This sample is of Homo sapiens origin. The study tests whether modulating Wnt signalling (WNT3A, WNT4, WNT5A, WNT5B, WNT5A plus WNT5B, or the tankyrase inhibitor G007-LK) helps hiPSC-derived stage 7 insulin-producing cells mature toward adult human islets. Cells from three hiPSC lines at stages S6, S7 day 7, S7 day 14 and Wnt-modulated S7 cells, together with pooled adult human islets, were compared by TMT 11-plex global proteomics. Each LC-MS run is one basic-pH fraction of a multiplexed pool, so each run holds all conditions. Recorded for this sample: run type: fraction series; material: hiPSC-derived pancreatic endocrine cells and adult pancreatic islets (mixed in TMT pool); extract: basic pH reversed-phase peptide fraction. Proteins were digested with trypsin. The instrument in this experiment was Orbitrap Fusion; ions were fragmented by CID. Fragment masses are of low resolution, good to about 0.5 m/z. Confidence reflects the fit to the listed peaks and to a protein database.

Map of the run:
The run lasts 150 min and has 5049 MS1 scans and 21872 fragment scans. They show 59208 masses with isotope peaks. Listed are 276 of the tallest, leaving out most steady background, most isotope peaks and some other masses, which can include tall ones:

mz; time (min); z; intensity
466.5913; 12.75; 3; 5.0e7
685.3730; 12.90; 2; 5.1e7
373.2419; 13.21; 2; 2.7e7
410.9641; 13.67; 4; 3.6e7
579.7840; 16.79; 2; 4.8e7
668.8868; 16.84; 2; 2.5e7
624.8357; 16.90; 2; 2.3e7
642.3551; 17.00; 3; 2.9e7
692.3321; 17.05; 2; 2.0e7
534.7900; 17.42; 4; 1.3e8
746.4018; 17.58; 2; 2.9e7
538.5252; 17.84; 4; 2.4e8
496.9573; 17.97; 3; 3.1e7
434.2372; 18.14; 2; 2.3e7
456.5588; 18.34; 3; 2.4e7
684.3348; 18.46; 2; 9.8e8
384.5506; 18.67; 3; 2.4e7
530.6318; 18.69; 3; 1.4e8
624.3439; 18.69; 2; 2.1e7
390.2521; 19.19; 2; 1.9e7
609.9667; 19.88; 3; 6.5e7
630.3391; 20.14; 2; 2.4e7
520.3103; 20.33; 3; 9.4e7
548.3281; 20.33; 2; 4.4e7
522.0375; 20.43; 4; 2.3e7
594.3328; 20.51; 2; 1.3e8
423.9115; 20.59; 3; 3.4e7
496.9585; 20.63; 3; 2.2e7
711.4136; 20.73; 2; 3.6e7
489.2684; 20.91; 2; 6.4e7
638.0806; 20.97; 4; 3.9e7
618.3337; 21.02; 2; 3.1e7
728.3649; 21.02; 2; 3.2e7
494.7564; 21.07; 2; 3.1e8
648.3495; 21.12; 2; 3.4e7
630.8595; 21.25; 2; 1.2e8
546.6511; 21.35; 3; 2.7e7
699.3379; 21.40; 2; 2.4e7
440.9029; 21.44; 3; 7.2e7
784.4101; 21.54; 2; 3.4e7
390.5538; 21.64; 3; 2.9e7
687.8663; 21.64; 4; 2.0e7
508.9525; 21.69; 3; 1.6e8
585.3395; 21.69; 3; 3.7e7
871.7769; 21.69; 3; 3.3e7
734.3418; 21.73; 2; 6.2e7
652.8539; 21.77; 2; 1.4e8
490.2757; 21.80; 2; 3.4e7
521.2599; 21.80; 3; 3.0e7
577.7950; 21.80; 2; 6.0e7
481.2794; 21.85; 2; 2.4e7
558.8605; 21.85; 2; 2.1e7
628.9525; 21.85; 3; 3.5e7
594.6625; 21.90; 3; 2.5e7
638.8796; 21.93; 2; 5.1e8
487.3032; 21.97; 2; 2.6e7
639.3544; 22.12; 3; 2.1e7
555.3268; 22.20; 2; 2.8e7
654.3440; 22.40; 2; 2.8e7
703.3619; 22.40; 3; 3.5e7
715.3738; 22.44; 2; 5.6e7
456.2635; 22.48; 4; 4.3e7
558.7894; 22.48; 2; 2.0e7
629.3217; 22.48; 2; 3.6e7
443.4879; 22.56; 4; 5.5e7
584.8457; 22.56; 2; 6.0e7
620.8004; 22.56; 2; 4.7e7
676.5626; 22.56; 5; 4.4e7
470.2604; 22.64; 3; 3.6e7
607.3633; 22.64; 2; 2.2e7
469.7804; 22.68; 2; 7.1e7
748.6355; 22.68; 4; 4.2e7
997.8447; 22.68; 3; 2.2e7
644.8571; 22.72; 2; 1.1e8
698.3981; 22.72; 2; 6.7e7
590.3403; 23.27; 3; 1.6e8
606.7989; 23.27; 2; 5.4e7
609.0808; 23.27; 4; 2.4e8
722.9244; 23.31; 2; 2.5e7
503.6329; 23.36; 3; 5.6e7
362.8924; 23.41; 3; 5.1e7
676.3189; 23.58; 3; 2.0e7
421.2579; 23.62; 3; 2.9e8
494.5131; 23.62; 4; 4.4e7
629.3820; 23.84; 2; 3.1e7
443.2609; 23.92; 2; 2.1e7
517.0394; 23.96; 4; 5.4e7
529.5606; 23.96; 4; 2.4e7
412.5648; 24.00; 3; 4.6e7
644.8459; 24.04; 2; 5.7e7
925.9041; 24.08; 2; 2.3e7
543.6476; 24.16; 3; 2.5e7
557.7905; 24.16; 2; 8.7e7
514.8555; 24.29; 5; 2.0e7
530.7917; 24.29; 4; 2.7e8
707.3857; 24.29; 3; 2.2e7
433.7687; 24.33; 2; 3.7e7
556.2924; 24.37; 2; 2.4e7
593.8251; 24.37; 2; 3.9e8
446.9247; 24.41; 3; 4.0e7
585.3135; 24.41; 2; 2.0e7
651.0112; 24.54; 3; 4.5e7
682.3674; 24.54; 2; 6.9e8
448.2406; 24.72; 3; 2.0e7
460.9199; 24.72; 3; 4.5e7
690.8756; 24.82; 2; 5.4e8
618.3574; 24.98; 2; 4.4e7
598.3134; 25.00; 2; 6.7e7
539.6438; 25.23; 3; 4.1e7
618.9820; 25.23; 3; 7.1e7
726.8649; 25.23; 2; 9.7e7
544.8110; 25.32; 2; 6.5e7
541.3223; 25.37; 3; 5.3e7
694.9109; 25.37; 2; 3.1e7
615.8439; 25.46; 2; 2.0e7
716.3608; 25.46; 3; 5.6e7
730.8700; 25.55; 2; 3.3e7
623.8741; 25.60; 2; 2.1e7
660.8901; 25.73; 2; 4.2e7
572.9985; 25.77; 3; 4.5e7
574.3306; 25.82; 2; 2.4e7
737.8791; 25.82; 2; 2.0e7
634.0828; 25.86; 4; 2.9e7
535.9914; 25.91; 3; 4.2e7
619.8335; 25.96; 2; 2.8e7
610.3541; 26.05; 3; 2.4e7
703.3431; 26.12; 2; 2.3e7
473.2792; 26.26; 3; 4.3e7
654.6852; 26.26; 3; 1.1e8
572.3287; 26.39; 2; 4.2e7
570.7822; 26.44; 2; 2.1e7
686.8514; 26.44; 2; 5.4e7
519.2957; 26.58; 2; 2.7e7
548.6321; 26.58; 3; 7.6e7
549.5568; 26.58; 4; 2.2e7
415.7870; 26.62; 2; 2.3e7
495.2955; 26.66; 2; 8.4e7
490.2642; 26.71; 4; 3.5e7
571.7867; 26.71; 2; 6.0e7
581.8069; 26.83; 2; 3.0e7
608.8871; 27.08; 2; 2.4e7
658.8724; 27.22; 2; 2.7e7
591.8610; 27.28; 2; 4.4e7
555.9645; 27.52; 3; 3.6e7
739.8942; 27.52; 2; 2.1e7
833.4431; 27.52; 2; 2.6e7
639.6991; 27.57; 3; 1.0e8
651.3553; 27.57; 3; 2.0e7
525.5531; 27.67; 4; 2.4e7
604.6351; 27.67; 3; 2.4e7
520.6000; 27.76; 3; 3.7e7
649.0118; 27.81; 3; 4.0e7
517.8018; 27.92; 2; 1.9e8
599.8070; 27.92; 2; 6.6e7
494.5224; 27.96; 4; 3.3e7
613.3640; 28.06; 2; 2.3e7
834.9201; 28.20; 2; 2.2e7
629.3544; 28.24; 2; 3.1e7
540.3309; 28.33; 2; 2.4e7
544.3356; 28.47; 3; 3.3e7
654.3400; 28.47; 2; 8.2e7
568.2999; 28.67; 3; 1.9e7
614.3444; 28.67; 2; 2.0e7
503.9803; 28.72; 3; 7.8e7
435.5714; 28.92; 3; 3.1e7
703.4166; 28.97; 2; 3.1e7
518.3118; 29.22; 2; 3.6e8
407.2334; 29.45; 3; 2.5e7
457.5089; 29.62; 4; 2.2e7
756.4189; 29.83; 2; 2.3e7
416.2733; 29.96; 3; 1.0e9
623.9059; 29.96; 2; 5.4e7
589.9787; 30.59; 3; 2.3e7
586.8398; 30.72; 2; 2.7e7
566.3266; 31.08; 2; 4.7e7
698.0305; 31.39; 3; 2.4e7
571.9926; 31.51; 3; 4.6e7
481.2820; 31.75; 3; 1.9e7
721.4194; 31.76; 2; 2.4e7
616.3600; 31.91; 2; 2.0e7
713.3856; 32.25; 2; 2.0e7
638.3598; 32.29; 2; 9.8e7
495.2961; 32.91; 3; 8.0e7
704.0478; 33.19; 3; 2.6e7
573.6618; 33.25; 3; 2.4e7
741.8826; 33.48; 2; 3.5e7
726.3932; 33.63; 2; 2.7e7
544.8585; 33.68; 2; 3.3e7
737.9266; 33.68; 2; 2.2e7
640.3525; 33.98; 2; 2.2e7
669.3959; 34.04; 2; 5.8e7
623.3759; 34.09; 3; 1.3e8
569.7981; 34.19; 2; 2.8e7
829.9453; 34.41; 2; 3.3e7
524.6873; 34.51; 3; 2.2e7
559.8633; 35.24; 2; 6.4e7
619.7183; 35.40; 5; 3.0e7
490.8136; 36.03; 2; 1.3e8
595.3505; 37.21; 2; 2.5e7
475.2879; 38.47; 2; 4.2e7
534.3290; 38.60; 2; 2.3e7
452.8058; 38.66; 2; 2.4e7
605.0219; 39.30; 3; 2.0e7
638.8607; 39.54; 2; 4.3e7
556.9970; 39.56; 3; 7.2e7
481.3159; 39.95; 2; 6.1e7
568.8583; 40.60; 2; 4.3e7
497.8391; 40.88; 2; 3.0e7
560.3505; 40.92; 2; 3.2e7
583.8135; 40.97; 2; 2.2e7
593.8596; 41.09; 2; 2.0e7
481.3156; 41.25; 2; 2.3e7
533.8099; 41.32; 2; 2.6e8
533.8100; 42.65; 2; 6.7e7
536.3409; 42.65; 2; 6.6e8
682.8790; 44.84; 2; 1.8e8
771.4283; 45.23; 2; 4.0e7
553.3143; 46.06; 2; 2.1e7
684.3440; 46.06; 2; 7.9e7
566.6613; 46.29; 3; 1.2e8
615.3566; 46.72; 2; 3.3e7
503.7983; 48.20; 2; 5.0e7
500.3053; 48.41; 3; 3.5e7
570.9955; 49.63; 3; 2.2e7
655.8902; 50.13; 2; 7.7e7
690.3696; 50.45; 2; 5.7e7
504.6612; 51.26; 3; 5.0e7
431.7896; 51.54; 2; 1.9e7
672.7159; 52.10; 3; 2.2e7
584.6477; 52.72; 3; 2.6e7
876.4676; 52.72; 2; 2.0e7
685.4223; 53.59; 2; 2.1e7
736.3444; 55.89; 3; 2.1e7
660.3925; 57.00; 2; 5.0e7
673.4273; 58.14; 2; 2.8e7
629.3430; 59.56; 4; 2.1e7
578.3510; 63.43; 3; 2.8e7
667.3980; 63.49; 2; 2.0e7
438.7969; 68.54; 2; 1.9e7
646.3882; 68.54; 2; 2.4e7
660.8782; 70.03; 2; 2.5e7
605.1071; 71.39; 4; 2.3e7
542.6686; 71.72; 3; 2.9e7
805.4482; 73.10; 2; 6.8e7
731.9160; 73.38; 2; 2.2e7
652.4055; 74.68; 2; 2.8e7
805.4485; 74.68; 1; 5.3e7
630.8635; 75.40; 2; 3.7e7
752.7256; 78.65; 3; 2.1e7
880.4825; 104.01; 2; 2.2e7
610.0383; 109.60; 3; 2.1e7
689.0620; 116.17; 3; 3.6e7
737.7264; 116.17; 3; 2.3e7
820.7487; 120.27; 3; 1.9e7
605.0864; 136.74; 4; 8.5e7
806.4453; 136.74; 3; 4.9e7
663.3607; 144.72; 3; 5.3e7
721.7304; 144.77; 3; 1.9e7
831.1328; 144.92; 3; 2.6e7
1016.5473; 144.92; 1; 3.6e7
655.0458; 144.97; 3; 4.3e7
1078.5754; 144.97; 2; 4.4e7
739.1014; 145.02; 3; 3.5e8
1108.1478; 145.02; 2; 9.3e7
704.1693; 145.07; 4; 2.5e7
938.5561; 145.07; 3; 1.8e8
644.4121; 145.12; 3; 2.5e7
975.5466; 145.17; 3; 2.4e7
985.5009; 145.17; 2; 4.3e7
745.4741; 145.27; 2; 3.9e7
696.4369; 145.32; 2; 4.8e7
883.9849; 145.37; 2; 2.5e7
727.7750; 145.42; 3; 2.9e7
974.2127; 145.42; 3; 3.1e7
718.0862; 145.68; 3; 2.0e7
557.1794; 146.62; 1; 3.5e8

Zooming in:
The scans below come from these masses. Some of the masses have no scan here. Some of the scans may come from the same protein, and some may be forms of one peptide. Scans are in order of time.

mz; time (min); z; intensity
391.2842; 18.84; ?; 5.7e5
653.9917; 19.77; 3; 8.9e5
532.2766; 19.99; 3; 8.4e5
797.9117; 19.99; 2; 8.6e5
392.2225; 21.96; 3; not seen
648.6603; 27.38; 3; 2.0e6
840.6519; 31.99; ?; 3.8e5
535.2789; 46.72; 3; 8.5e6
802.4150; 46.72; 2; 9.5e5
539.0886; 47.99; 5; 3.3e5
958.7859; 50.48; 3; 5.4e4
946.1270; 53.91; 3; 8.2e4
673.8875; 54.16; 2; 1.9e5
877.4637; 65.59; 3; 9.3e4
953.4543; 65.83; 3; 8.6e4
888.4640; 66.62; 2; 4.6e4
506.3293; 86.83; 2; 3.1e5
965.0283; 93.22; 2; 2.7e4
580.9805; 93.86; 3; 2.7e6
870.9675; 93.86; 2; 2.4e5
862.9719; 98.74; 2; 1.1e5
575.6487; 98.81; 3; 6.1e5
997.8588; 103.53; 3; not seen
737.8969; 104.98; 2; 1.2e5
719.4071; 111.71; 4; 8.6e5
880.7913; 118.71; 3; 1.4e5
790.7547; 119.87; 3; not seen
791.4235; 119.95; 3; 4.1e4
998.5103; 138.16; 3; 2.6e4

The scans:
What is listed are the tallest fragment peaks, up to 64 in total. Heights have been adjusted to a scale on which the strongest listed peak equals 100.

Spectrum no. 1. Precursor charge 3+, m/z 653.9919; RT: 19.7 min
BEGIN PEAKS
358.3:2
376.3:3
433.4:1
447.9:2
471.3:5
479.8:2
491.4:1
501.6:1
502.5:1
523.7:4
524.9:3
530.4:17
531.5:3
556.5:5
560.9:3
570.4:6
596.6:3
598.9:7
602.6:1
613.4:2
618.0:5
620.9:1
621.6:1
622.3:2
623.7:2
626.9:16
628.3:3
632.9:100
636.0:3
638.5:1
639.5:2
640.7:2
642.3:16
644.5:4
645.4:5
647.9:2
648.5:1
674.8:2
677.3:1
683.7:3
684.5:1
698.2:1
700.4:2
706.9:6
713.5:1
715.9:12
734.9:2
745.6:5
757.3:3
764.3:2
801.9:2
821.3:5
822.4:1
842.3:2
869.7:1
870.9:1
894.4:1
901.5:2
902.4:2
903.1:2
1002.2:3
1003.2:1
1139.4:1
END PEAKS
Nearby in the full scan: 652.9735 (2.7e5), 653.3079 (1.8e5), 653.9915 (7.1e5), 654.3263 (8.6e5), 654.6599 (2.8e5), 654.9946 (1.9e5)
Candidates: {"(tmt)-QLPC(cam)NC(cam)HGSM(ox)PGK(tmt)": "near certain"}
Marked peaks: 376.3 y1; 471.3 b2; 530.4 y3; 531.5 y3 13C; 570.4 b7++; 598.9 b8++; 642.3 b9++; 706.9 b10-H2O++; 715.9 b10++; 745.6 y11++; 801.9 y12++

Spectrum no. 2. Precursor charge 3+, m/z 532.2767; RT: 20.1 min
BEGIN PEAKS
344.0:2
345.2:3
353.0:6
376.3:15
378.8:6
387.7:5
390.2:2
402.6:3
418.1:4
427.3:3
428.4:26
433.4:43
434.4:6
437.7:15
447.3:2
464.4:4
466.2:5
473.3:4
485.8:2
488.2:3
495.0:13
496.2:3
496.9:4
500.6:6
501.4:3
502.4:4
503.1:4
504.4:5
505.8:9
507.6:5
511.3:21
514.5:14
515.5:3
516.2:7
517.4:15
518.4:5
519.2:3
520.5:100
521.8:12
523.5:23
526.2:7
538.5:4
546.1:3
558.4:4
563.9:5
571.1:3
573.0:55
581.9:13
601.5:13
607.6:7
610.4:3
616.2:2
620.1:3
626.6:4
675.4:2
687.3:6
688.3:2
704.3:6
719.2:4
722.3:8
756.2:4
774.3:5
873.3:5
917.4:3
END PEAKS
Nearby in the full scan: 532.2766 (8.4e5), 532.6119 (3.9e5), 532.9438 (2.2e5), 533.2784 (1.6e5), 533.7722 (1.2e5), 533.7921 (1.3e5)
Candidates: {"(tmt)-C(cam)PAESVDSSGK(tmt)": "near certain"}
Marked peaks: 376.3 y1; 390.2 b1; 428.4 b6-H2O++; 433.4 y2; 434.4 y2 13C; 437.7 b6++; 495.0 b7++; 520.5 y3; 558.4 b3; 573.0 b9-H2O++; 581.9 b9++; 601.5 b10-H2O++; 722.3 y5

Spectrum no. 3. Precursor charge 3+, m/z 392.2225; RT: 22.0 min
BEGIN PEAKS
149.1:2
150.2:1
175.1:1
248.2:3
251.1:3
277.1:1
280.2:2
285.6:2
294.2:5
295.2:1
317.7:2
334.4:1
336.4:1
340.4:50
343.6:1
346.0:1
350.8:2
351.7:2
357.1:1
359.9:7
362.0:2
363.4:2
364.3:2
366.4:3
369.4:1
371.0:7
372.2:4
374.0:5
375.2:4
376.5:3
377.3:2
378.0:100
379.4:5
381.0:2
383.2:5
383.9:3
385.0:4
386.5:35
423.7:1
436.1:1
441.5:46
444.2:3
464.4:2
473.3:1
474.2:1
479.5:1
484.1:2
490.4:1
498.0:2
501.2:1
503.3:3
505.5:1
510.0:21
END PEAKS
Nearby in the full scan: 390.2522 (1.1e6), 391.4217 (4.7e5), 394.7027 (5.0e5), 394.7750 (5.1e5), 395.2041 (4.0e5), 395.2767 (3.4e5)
Candidates: no peptide assigned

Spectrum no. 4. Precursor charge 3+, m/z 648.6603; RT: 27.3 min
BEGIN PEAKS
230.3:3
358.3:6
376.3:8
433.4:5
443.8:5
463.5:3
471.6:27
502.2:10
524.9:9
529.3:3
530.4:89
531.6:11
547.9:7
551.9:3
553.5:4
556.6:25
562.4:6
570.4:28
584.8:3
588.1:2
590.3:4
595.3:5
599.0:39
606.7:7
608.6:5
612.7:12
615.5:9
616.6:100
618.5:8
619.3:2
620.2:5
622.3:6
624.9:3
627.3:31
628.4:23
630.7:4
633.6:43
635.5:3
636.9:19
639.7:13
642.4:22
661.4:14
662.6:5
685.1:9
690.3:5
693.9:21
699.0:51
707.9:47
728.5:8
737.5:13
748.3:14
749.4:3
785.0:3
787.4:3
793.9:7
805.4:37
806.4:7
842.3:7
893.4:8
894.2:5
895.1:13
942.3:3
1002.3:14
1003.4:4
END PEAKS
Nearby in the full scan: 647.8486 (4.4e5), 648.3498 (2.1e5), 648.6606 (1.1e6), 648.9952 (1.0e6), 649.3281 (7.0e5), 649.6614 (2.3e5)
Relative to scan 1, this peptide measures about 15.99 Da lighter. The peaks in common include that scan's b7++, b8++, b9++, y1 and y3. Shifted by that mass, divided by the ion's charge: scan 1's b10++ to 707.9, y11++ to 737.5, y12++ to 793.9.
Candidates: {"(tmt)-QLPC(cam)NC(cam)HGSMPGK(tmt)": "near certain"}
Marked peaks: 376.3 y1; 433.4 y2; 471.6 y7++; 502.2 b6++; 530.4 y3; 531.6 y3 13C; 551.9 y8++; 570.4 b7++; 599.0 b8++; 642.4 b9++; 661.4 y4; 662.6 y4 13C; 699.0 b10-H2O++; 707.9 b10++; 728.5 b4 or y11-H2O++; 737.5 y11++; 748.3 y5; 749.4 y5 13C; 793.9 y12++; 805.4 y6; 806.4 y6 13C; 842.3 b5; 1002.3 b6; 1003.4 b6 13C

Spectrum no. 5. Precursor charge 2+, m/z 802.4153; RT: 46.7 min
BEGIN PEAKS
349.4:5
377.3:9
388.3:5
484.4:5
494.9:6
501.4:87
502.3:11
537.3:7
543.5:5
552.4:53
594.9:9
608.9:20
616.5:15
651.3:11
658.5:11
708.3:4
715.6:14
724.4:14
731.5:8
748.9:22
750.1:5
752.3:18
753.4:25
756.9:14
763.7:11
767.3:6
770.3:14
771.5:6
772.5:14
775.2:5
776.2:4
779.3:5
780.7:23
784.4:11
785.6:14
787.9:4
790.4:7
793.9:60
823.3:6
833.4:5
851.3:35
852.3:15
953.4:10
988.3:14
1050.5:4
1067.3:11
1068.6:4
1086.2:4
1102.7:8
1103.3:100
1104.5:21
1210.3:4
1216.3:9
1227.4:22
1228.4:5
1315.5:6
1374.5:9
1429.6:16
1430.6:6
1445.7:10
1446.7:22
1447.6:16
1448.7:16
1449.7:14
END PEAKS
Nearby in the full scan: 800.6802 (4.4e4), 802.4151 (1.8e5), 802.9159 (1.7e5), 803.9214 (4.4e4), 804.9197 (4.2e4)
Candidates: {"(tmt)-FC(cam)NTVHDIVNR": "near certain"}
Marked peaks: 377.3 b1 or y6++; 388.3 y3; 484.4 y4-NH3; 501.4 y4; 502.3 y4 13C; 537.3 b2; 552.4 b7++; 608.9 b8++; 651.3 b3; 658.5 b9++; 724.4 a4; 752.3 b4; 753.4 y6; 823.3 a5; 833.4 b5-H2O; 851.3 b5; 953.4 y8; 988.3 b6; 1050.5 y9-NH3; 1067.3 y9; 1103.3 b7; 1104.5 b7 13C; 1210.3 y10-NH3; 1216.3 b8; 1227.4 y10; 1228.4 y10 13C; 1315.5 b9; 1429.6 b10; 1430.6 b10 13C

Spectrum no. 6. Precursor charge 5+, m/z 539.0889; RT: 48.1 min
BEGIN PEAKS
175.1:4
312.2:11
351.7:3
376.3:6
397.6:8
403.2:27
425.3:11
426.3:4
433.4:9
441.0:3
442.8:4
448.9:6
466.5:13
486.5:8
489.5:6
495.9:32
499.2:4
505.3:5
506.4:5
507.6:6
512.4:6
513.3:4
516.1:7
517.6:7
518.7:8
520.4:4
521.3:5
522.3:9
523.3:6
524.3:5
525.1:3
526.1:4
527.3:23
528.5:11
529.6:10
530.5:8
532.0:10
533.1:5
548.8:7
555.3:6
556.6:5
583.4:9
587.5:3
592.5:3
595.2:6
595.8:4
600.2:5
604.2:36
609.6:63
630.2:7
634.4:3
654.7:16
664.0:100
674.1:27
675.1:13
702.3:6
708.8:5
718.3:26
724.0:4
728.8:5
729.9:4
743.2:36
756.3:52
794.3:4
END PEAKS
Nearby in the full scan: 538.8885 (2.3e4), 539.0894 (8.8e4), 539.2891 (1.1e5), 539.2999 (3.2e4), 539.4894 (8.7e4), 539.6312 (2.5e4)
Candidates: {"(tmt)-QK(tmt)TDVSTEHPPFYYNIHR picked at isotope +1": "near certain"}
Marked peaks: 175.1 y1; 312.2 y2; 403.2 y9+++; 425.3 y3; 426.3 y3 13C; 433.4 y6++; 466.5 b4++; 495.9 b9+++; 522.3 y4-NH3 or b10-H2O+++; 604.2 y9++; 609.6 b12+++; 664.0 b13+++; 702.3 y5; 718.3 b14+++; 743.2 b9++; 756.3 b15+++

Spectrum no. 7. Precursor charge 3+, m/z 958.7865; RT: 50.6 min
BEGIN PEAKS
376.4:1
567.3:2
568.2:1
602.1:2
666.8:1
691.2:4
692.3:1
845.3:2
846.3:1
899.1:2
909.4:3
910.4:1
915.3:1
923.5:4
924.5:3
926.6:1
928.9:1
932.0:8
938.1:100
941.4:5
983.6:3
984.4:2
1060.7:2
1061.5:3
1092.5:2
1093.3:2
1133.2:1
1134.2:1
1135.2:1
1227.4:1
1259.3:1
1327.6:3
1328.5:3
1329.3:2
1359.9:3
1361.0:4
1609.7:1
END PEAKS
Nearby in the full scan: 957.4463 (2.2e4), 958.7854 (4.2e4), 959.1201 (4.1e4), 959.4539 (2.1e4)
Candidates: {"(tmt)-EC(cam)GDLC(cam)PGTMEEK(tmt)PM(ox)C(cam)EK(tmt)": "toss-up"}
Marked peaks: 691.2 b4; 692.3 b4 13C; 909.4 y5; 910.4 y5 13C; 983.6 b13++; 1061.5 b7

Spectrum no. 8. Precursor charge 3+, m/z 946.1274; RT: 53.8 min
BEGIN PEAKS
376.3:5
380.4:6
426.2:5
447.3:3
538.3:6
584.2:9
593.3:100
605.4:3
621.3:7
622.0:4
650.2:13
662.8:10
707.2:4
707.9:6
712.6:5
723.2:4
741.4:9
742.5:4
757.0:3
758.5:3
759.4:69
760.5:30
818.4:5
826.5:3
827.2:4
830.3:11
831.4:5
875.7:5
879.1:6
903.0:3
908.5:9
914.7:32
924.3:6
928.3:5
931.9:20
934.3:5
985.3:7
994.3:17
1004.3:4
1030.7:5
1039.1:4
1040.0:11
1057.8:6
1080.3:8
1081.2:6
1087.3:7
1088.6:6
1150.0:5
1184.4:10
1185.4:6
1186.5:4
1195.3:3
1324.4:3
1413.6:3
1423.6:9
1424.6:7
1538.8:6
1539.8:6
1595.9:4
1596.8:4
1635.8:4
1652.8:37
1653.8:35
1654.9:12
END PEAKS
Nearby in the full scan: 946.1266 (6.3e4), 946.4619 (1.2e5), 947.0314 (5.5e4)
Candidates: {"(ac)-AM(ox)NYNAK(tmt)DEVDGGPPC(cam)APGGTAK(tmt)": "near certain"}
Marked peaks: 376.3 y1; 447.3 y2; 538.3 b4; 593.3 y10++; 605.4 y4; 621.3 y11++; 650.2 y12++; 662.8 b9++; 707.2 y13++; 723.2 b6; 741.4 y6-H2O; 742.5 y6-H2O 13C; 757.0 y14++; 759.4 y6; 760.5 y6 13C; 830.3 y7; 831.4 y7 13C; 879.1 y16++; 908.5 y22+++; 914.7 b15-H2O++; 1057.8 y17++; 1080.3 b7; 1081.2 b7 13C; 1150.0 y19++; 1184.4 y10; 1185.4 y10 13C; 1324.4 b9; 1413.6 y13; 1423.6 b10; 1424.6 b10 13C; 1538.8 b11; 1539.8 b11 13C; 1652.8 b13; 1653.8 b13 13C

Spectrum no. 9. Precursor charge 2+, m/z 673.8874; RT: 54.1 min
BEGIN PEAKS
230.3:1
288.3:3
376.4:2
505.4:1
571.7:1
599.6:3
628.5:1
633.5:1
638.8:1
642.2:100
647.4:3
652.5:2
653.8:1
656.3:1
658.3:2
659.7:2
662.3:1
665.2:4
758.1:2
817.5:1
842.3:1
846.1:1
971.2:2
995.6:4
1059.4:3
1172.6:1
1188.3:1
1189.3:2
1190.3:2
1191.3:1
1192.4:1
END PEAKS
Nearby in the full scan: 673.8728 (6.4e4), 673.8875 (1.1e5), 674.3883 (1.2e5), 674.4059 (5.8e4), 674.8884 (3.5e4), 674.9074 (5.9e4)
Candidates: {"(tmt)-M(ox)QAQLLELR": "very likely"}
Marked peaks: 288.3 y2; 665.2 prec-H2O++; 817.5 b5; 1059.4 b7

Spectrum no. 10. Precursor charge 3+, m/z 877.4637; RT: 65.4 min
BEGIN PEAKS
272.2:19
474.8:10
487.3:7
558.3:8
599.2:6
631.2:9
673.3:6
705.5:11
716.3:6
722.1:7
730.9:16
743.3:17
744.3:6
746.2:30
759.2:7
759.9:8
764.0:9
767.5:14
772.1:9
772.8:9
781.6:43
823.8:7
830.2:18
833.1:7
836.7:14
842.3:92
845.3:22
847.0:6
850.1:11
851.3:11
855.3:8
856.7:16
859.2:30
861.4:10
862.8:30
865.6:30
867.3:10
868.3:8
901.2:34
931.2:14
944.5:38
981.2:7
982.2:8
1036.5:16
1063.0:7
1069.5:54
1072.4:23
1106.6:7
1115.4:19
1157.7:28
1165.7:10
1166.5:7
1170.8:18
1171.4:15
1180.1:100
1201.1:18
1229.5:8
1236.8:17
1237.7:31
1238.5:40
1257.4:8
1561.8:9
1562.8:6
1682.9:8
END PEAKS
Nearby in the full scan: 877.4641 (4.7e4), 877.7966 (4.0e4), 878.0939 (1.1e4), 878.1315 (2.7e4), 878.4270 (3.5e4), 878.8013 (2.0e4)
Candidates: {"(tmt)-SGLAFSRPSQLSTPAASPSASEPR": "near certain"}
Marked peaks: 272.2 y2; 474.8 b7++; 487.3 b3; 558.3 b4; 631.2 b10++; 705.5 b5; 722.1 b12-H2O++; 730.9 b12++; 743.3 y7; 744.3 y7 13C; 772.8 b13-NH3++ or b13-H2O++; 781.6 b13++; 830.2 y8 or b14++; 842.3 y17++; 856.7 b15-H2O++; 865.6 b15++; 901.2 b16++ or y9; 944.5 b17++; 1036.5 b19++; 1063.0 b20-H2O++; 1069.5 y11; 1072.4 y21++ or b20++; 1106.6 b21-H2O++; 1115.4 b21++ or b9-NH3; 1157.7 y23++; 1180.1 b22++; 1257.4 y13; 1561.8 b13; 1562.8 b13 13C; 1682.9 y17

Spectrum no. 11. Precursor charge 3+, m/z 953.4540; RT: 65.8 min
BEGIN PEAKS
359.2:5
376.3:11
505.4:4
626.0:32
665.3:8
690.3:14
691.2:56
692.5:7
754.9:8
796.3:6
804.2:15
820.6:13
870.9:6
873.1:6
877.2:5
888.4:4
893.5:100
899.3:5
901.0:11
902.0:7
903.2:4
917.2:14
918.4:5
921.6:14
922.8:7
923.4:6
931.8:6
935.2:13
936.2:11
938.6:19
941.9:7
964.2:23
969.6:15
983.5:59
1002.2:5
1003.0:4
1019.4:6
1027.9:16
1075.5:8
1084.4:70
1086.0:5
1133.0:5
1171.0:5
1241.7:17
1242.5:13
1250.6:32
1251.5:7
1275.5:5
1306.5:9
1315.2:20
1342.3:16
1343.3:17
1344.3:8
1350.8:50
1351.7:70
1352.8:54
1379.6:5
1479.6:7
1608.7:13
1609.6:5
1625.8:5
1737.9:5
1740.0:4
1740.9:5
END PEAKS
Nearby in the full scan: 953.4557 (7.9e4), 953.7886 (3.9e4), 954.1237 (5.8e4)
Candidates: {"(tmt)-EC(cam)GDLC(cam)PGTMEEK(tmt)PMC(cam)EK(tmt)": "near certain"}
Marked peaks: 376.3 y1; 505.4 y2; 626.0 y6++; 665.3 y3; 690.3 y7++; 691.2 b4; 754.9 y8++; 796.3 y4; 804.2 b5; 820.6 y9++; 870.9 y10++; 893.5 y5; 899.3 y11++; 964.2 b6; 983.5 b13++; 1027.9 y13++; 1075.5 y14-H2O++; 1084.4 y14++; 1133.0 y15-H2O++; 1241.7 y17-H2O++ or b17++; 1250.6 y6 or y17++; 1379.6 y7; 1479.6 b11; 1608.7 b12; 1609.6 b12 13C

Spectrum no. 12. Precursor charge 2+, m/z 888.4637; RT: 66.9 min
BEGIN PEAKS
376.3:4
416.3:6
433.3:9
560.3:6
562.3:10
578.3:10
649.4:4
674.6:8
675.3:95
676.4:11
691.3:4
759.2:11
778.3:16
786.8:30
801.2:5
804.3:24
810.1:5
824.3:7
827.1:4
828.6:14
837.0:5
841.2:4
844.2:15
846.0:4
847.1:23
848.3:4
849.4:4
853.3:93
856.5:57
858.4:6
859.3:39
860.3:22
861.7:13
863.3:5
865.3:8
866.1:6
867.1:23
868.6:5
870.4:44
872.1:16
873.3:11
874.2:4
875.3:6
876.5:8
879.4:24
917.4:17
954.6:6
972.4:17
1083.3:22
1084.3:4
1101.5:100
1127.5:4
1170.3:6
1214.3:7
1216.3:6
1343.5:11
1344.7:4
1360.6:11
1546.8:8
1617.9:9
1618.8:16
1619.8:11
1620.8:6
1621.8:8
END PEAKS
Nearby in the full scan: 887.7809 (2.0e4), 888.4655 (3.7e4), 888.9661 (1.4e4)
Candidates: {"(tmt)-WGSN(deam)ELPAEEGK(tmt)": "near certain"}
Marked peaks: 376.3 y1; 433.3 y2; 560.3 b3; 562.3 y3; 675.3 b4; 676.4 b4 13C; 691.3 y4; 804.3 b5; 859.3 y6; 860.3 y6 13C; 879.4 prec-H2O++; 917.4 b6; 954.6 y7-H2O; 972.4 y7; 1101.5 y8; 1343.5 b10; 1344.7 b10 13C; 1360.6 y11

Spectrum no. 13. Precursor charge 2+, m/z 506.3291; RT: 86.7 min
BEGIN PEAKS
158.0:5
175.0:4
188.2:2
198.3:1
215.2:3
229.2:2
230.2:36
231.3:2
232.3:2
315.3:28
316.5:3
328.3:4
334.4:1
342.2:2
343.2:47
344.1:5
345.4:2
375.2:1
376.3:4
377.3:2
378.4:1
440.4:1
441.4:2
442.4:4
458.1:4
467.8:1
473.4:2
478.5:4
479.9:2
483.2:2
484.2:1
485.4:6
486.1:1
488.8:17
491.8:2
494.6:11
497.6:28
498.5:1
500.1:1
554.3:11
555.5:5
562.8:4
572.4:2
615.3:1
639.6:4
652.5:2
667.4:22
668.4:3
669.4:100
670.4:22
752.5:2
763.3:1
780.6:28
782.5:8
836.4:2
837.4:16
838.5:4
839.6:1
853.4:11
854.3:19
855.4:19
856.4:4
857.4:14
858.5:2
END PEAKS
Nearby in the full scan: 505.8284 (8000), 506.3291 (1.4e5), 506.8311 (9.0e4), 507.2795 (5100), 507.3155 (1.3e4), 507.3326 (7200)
Candidates: {"(tmt)-LPNLLGR": "very likely"}
Marked peaks: 158.0 y1-NH3; 175.0 y1; 215.2 y2-NH3; 315.3 a1; 328.3 y3-NH3; 343.2 b1; 497.6 prec-H2O++; 554.3 b3; 555.5 b3 13C; 667.4 b4; 668.4 b4 13C; 669.4 y6; 670.4 y6 13C; 752.5 a5; 780.6 b5; 837.4 b6; 838.5 b6 13C

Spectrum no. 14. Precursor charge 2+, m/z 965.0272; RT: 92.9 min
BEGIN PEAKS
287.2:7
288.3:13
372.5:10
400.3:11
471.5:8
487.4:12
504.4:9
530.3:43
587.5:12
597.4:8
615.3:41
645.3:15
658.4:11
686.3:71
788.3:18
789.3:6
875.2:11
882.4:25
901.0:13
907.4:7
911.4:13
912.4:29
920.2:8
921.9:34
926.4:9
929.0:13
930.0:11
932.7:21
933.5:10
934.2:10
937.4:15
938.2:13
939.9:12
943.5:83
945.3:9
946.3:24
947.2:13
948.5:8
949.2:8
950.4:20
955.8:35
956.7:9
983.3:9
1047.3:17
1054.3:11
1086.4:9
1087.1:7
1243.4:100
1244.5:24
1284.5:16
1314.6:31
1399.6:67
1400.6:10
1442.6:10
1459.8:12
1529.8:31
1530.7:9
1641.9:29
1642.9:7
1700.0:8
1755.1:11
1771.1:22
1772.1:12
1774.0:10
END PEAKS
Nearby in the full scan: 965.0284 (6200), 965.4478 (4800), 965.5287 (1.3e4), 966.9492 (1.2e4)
Candidates: {"(tmt)-GISQAPVTATEDLEIR": "near certain"}
Marked peaks: 287.2 b1; 288.3 y2; 400.3 b2; 487.4 b3; 530.3 y4; 597.4 b4-H2O; 615.3 b4; 645.3 y5; 686.3 b5; 875.2 y7; 882.4 b7; 946.3 y8; 947.2 y8 13C; 955.8 prec-H2O++; 983.3 b8; 1047.3 y9; 1054.3 b9; 1243.4 y11; 1244.5 y11 13C; 1284.5 b11; 1314.6 y12; 1399.6 b12; 1400.6 b12 13C; 1442.6 y13; 1529.8 y14; 1530.7 y14 13C; 1641.9 b14; 1755.1 b15

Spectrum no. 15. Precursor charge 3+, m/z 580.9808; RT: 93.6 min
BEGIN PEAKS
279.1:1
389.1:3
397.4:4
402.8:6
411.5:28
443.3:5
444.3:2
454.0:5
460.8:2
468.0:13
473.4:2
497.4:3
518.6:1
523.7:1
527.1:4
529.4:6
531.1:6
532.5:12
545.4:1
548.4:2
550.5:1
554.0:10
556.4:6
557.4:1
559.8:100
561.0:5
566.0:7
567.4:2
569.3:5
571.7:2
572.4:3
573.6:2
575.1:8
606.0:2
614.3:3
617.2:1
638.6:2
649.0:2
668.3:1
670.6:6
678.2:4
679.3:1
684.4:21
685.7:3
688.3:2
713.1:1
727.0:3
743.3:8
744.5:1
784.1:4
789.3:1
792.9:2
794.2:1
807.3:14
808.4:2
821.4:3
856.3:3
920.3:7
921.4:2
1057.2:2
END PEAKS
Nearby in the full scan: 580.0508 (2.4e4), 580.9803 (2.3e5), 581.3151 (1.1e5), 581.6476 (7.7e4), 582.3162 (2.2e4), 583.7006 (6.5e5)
Candidates: {"(tmt)-NVIQHLEM(ox)ELNR": "near certain"}
Marked peaks: 411.5 b5++; 443.3 b2; 468.0 b6++; 529.4 y8++; 531.1 y4; 532.5 b7++; 556.4 b3; 557.4 b3 13C; 575.1 prec-H2O+++; 606.0 b8++; 670.6 b9++; 678.2 y5; 679.3 y5 13C; 684.4 b4; 727.0 b10++; 784.1 b11++; 807.3 y6; 808.4 y6 13C; 821.4 b5; 920.3 y7; 921.4 y7 13C

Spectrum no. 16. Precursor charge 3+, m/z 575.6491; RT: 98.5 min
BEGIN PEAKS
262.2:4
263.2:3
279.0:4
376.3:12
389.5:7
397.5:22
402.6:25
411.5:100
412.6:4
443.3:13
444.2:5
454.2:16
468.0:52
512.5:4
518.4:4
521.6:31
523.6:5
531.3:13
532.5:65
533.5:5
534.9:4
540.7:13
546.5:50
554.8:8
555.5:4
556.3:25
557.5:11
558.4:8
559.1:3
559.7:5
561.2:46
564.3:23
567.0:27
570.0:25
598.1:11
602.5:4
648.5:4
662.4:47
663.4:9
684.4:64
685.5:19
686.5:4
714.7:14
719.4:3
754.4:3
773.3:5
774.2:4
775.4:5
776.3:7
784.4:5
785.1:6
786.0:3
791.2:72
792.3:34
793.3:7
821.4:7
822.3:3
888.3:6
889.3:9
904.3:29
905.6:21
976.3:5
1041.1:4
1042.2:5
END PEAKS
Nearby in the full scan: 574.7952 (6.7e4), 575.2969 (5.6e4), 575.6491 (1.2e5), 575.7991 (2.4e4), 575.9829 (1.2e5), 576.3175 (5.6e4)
Against scan 15, this peptide measures about 16.00 Da lighter. Recurring here: that scan's b2, b3, b4, b5, b5++, b6++, b7++ and y4. Moved by the same mass, divided by the ion's charge: scan 15's b8++ to 598.1, y6 to 791.2, y7 to 904.3, y8++ to 521.6.
Candidates: {"(tmt)-NVIQHLEMELNR": "near certain"}
Marked peaks: 411.5 b5++; 443.3 b2; 444.2 b2 13C; 468.0 b6++; 521.6 y8++; 531.3 y4; 532.5 b7++; 556.3 b3; 557.5 b3 13C; 570.0 prec-H2O+++; 598.1 b8++; 662.4 y5 or b9++; 684.4 b4; 685.5 b4 13C; 791.2 y6; 792.3 y6 13C; 821.4 b5; 822.3 b5 13C; 904.3 y7

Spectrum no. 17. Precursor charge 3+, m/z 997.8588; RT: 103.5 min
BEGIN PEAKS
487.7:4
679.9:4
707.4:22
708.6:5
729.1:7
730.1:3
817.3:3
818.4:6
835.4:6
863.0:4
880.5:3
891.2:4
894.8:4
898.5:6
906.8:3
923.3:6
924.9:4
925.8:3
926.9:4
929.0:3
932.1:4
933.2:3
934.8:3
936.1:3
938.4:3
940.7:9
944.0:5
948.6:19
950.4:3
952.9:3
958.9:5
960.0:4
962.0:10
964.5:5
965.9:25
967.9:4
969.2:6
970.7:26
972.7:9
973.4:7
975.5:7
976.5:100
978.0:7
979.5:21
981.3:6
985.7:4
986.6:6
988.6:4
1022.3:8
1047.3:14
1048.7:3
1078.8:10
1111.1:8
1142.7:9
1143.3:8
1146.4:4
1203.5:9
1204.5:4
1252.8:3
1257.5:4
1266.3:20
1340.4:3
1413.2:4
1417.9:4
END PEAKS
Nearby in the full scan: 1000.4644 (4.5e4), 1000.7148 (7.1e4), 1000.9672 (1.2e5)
Candidates: {"(tmt)-AVSPENM(ox)VTFSENHGVVIQPAYK(tmt)": "very likely"}
Marked peaks: 707.4 y4; 835.4 y5; 923.3 b15++; 948.6 y6; 972.7 b16++; 1022.3 b17++; 1047.3 y7; 1078.8 b18++; 1142.7 b19++; 1203.5 y9

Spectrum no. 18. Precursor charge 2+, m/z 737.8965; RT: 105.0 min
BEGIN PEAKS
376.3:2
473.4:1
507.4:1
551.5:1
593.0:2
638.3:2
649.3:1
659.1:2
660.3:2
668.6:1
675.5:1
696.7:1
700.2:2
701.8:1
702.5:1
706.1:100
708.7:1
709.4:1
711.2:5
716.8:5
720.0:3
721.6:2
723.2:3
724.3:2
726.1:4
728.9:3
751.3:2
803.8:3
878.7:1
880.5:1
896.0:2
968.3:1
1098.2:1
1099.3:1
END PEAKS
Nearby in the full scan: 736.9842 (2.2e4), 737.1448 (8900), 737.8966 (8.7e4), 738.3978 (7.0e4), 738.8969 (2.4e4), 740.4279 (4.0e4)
Candidates: {"(tmt)-M(ox)FAEIMMK(tmt)": "near certain"}
Marked peaks: 376.3 y1; 706.1 b4-H2O; 728.9 prec-H2O++

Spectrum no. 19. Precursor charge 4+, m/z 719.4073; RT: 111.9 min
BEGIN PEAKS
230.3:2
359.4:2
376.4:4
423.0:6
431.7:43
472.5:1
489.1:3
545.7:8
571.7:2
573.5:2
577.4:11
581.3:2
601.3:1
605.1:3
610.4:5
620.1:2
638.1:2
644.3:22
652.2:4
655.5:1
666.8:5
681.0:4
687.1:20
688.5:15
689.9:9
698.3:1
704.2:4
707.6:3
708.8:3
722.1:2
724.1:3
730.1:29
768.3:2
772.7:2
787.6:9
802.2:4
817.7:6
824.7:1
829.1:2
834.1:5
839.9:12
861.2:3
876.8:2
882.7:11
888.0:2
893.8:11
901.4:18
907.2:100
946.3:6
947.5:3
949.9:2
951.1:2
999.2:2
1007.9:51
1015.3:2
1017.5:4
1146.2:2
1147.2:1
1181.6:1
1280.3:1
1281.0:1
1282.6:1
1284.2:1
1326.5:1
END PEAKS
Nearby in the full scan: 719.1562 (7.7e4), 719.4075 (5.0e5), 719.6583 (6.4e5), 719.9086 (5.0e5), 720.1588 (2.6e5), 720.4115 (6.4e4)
Candidates: {"(tmt)-ELTDEEAERLQLEIDQK(tmt)K(tmt)": "near certain"}
Marked peaks: 376.4 y1; 431.7 y3++; 489.1 y4++; 545.7 y5++; 577.4 y10+++; 652.2 b9++; 687.1 y13+++; 688.5 b4; 730.1 y14+++; 772.7 b11++; 817.7 b5; 839.9 y17+++; 893.8 b13++; 1007.9 b15++; 1017.5 b7

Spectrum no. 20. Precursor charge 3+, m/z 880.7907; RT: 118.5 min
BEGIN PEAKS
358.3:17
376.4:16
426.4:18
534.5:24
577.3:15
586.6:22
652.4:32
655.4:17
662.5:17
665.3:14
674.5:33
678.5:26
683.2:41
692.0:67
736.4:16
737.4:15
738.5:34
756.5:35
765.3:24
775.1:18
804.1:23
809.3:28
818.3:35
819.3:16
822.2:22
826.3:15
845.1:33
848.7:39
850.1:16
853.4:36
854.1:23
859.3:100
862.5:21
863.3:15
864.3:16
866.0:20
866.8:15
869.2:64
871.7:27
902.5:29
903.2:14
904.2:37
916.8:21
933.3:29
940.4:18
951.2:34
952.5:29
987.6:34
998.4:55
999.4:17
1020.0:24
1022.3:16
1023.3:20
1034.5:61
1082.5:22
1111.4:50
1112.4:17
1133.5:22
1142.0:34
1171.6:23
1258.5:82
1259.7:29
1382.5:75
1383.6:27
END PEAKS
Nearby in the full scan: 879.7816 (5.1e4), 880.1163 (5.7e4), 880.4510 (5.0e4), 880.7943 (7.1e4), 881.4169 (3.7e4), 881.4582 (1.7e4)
Candidates: {"(tmt)-QPSLTLELFPNHTDNLNSSQR": "near certain"}
Marked peaks: 577.3 y10-H2O++; 586.6 y10++; 655.4 b4; 678.5 b10++; 692.0 y12++; 756.5 b5 or y13-H2O++; 765.3 y13++; 804.1 b12++; 818.3 y7; 819.3 y7 13C; 822.2 y14++; 869.2 b6; 933.3 y8; 998.4 b7; 999.4 b7 13C; 1034.5 y9; 1082.5 b17++; 1111.4 b8; 1112.4 b8 13C; 1142.0 y20++; 1258.5 b9; 1259.7 b9 13C; 1382.5 y12; 1383.6 y12 13C

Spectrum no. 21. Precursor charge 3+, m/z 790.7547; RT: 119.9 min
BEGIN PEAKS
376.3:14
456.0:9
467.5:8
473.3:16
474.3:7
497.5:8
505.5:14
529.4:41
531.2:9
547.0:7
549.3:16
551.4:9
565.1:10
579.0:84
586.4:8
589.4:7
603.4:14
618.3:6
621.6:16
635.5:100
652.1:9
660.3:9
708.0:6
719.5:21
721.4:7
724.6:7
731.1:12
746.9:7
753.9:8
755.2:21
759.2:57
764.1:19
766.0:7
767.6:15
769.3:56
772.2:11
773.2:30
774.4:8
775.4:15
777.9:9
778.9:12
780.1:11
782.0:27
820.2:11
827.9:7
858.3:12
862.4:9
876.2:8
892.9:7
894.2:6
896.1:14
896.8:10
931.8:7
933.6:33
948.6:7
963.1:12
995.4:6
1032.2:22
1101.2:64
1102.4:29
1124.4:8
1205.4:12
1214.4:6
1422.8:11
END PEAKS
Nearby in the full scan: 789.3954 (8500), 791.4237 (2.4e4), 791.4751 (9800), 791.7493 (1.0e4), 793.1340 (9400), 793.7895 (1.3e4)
Candidates: {"(tmt)-GLMELHM(ox)VLPAPDTDEK(tmt)": "near certain"}
Marked peaks: 376.3 y1; 456.0 b6++; 467.5 y6++; 505.5 y2; 529.4 b7++; 531.2 b3; 551.4 y8++; 579.0 b8++; 635.5 b9++; 660.3 b4; 719.5 b11++; 721.4 y4; 731.1 y11++; 759.2 b12-H2O++; 876.2 b14++; 933.6 y6 or b15++

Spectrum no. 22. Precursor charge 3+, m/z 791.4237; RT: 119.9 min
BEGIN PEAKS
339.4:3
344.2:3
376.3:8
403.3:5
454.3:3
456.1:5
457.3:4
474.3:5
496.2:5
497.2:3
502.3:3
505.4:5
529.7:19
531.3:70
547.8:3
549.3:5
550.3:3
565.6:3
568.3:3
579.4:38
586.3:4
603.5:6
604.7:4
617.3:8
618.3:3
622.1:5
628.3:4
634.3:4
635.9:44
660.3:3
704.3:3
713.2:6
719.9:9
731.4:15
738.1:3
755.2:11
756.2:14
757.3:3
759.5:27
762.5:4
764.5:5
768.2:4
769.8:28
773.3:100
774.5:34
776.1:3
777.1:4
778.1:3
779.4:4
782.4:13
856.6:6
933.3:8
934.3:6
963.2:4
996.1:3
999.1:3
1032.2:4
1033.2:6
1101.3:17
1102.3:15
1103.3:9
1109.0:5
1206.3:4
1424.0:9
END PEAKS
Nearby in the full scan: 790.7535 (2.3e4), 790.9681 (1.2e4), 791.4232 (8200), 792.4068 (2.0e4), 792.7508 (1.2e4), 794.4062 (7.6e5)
Candidates: {"(tmt)-GLMELHM(ox)VLPAPDTDEK(tmt) picked at isotope +2": "near certain"}
Marked peaks: 376.3 y1; 505.4 y2; 529.7 b7++; 531.3 b3; 660.3 b4; 704.3 y4-NH3; 719.9 b11++; 731.4 y11++; 755.2 b5-H2O; 773.3 b5; 774.5 b5 13C; 1101.3 y8; 1102.3 y8 13C

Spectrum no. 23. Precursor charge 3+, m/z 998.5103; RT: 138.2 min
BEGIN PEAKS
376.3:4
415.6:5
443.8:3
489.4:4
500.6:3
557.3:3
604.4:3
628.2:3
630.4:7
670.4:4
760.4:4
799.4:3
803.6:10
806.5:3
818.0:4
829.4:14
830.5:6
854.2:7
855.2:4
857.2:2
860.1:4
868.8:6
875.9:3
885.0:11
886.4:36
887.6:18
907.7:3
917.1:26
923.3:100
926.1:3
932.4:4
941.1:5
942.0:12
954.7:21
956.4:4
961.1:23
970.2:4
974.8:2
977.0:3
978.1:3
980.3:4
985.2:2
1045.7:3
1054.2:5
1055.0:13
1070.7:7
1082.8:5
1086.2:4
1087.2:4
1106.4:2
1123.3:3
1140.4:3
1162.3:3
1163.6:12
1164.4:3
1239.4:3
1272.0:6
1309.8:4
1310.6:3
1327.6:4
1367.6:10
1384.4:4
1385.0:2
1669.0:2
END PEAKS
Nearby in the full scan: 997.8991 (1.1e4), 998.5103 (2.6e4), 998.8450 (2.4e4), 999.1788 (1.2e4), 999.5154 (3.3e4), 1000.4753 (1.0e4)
Candidates: {"(ac)-ALPQSEDAMTGDTDK(tmt)YLGPQDLK(tmt)": "near certain"}
Marked peaks: 376.3 y1; 489.4 y2; 604.4 y3; 760.4 y9++; 818.0 y10++; 829.4 y5; 830.5 y5 13C; 854.2 b8; 855.2 b8 13C; 885.0 y20-H2O+++ or y20-NH3+++; 886.4 y6; 917.1 y12-H2O++ or y21-H2O+++; 923.3 y21+++; 926.1 y12++; 954.7 y13++; 961.1 y22+++; 985.2 b9; 1070.7 y15++; 1082.8 b18++; 1163.6 y17++; 1309.8 b22++

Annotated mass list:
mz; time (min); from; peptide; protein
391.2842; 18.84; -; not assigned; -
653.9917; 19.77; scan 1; (tmt)-QLPC(cam)NC(cam)HGSM(ox)PGK(tmt); TRMT1L
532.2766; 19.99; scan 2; (tmt)-C(cam)PAESVDSSGK(tmt); RAI14
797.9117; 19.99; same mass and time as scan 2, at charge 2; (tmt)-C(cam)PAESVDSSGK(tmt); RAI14
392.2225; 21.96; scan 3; not assigned; -
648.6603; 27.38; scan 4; (tmt)-QLPC(cam)NC(cam)HGSMPGK(tmt); TRMT1L
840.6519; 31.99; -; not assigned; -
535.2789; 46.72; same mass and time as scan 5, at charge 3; (tmt)-FC(cam)NTVHDIVNR; CPSF3
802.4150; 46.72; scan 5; (tmt)-FC(cam)NTVHDIVNR; CPSF3
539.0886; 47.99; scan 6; (tmt)-QK(tmt)TDVSTEHPPFYYNIHR picked at isotope +1; TRMT1L
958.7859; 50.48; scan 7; (tmt)-EC(cam)GDLC(cam)PGTMEEK(tmt)PM(ox)C(cam)EK(tmt) (uncertain); IGF1R, if the peptide is right
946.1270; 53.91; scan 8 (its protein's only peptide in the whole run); (ac)-AM(ox)NYNAK(tmt)DEVDGGPPC(cam)APGGTAK(tmt); TMEM30A (rests on one peptide)
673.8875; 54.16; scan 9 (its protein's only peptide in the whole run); (tmt)-M(ox)QAQLLELR; GRIPAP1 (rests on one peptide)
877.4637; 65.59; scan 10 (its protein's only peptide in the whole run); (tmt)-SGLAFSRPSQLSTPAASPSASEPR; FBXW9 (rests on one peptide)
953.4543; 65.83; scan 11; (tmt)-EC(cam)GDLC(cam)PGTMEEK(tmt)PMC(cam)EK(tmt); IGF1R
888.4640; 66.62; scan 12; (tmt)-WGSN(deam)ELPAEEGK(tmt); ATP2A2
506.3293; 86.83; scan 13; (tmt)-LPNLLGR; SAMM50
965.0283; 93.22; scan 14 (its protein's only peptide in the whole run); (tmt)-GISQAPVTATEDLEIR; ADCK1 (rests on one peptide)
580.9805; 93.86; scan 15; (tmt)-NVIQHLEM(ox)ELNR; KIF5C
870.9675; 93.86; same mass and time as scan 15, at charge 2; (tmt)-NVIQHLEM(ox)ELNR; KIF5C
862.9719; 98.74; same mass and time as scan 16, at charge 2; (tmt)-NVIQHLEMELNR; KIF5C
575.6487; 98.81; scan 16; (tmt)-NVIQHLEMELNR; KIF5C
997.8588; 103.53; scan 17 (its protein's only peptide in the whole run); (tmt)-AVSPENM(ox)VTFSENHGVVIQPAYK(tmt); CD200 (rests on one peptide)
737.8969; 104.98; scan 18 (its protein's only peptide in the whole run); (tmt)-M(ox)FAEIMMK(tmt); PRPF31 (rests on one peptide)
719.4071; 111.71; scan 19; (tmt)-ELTDEEAERLQLEIDQK(tmt)K(tmt); NUDC
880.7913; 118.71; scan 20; (tmt)-QPSLTLELFPNHTDNLNSSQR; RALGAPB
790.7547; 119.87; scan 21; (tmt)-GLMELHM(ox)VLPAPDTDEK(tmt); GCN1
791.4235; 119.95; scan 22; (tmt)-GLMELHM(ox)VLPAPDTDEK(tmt) picked at isotope +2; GCN1
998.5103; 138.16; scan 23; (ac)-ALPQSEDAMTGDTDK(tmt)YLGPQDLK(tmt); ANK3

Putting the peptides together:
- Scans 1, 4 and 6: 2 peptides of tRNA (guanine(27)-N(2))-dimethyltransferase (TRMT1L, Q7Z2T5). These scans cover residues 510-522 and 623-640 of its 733 residues.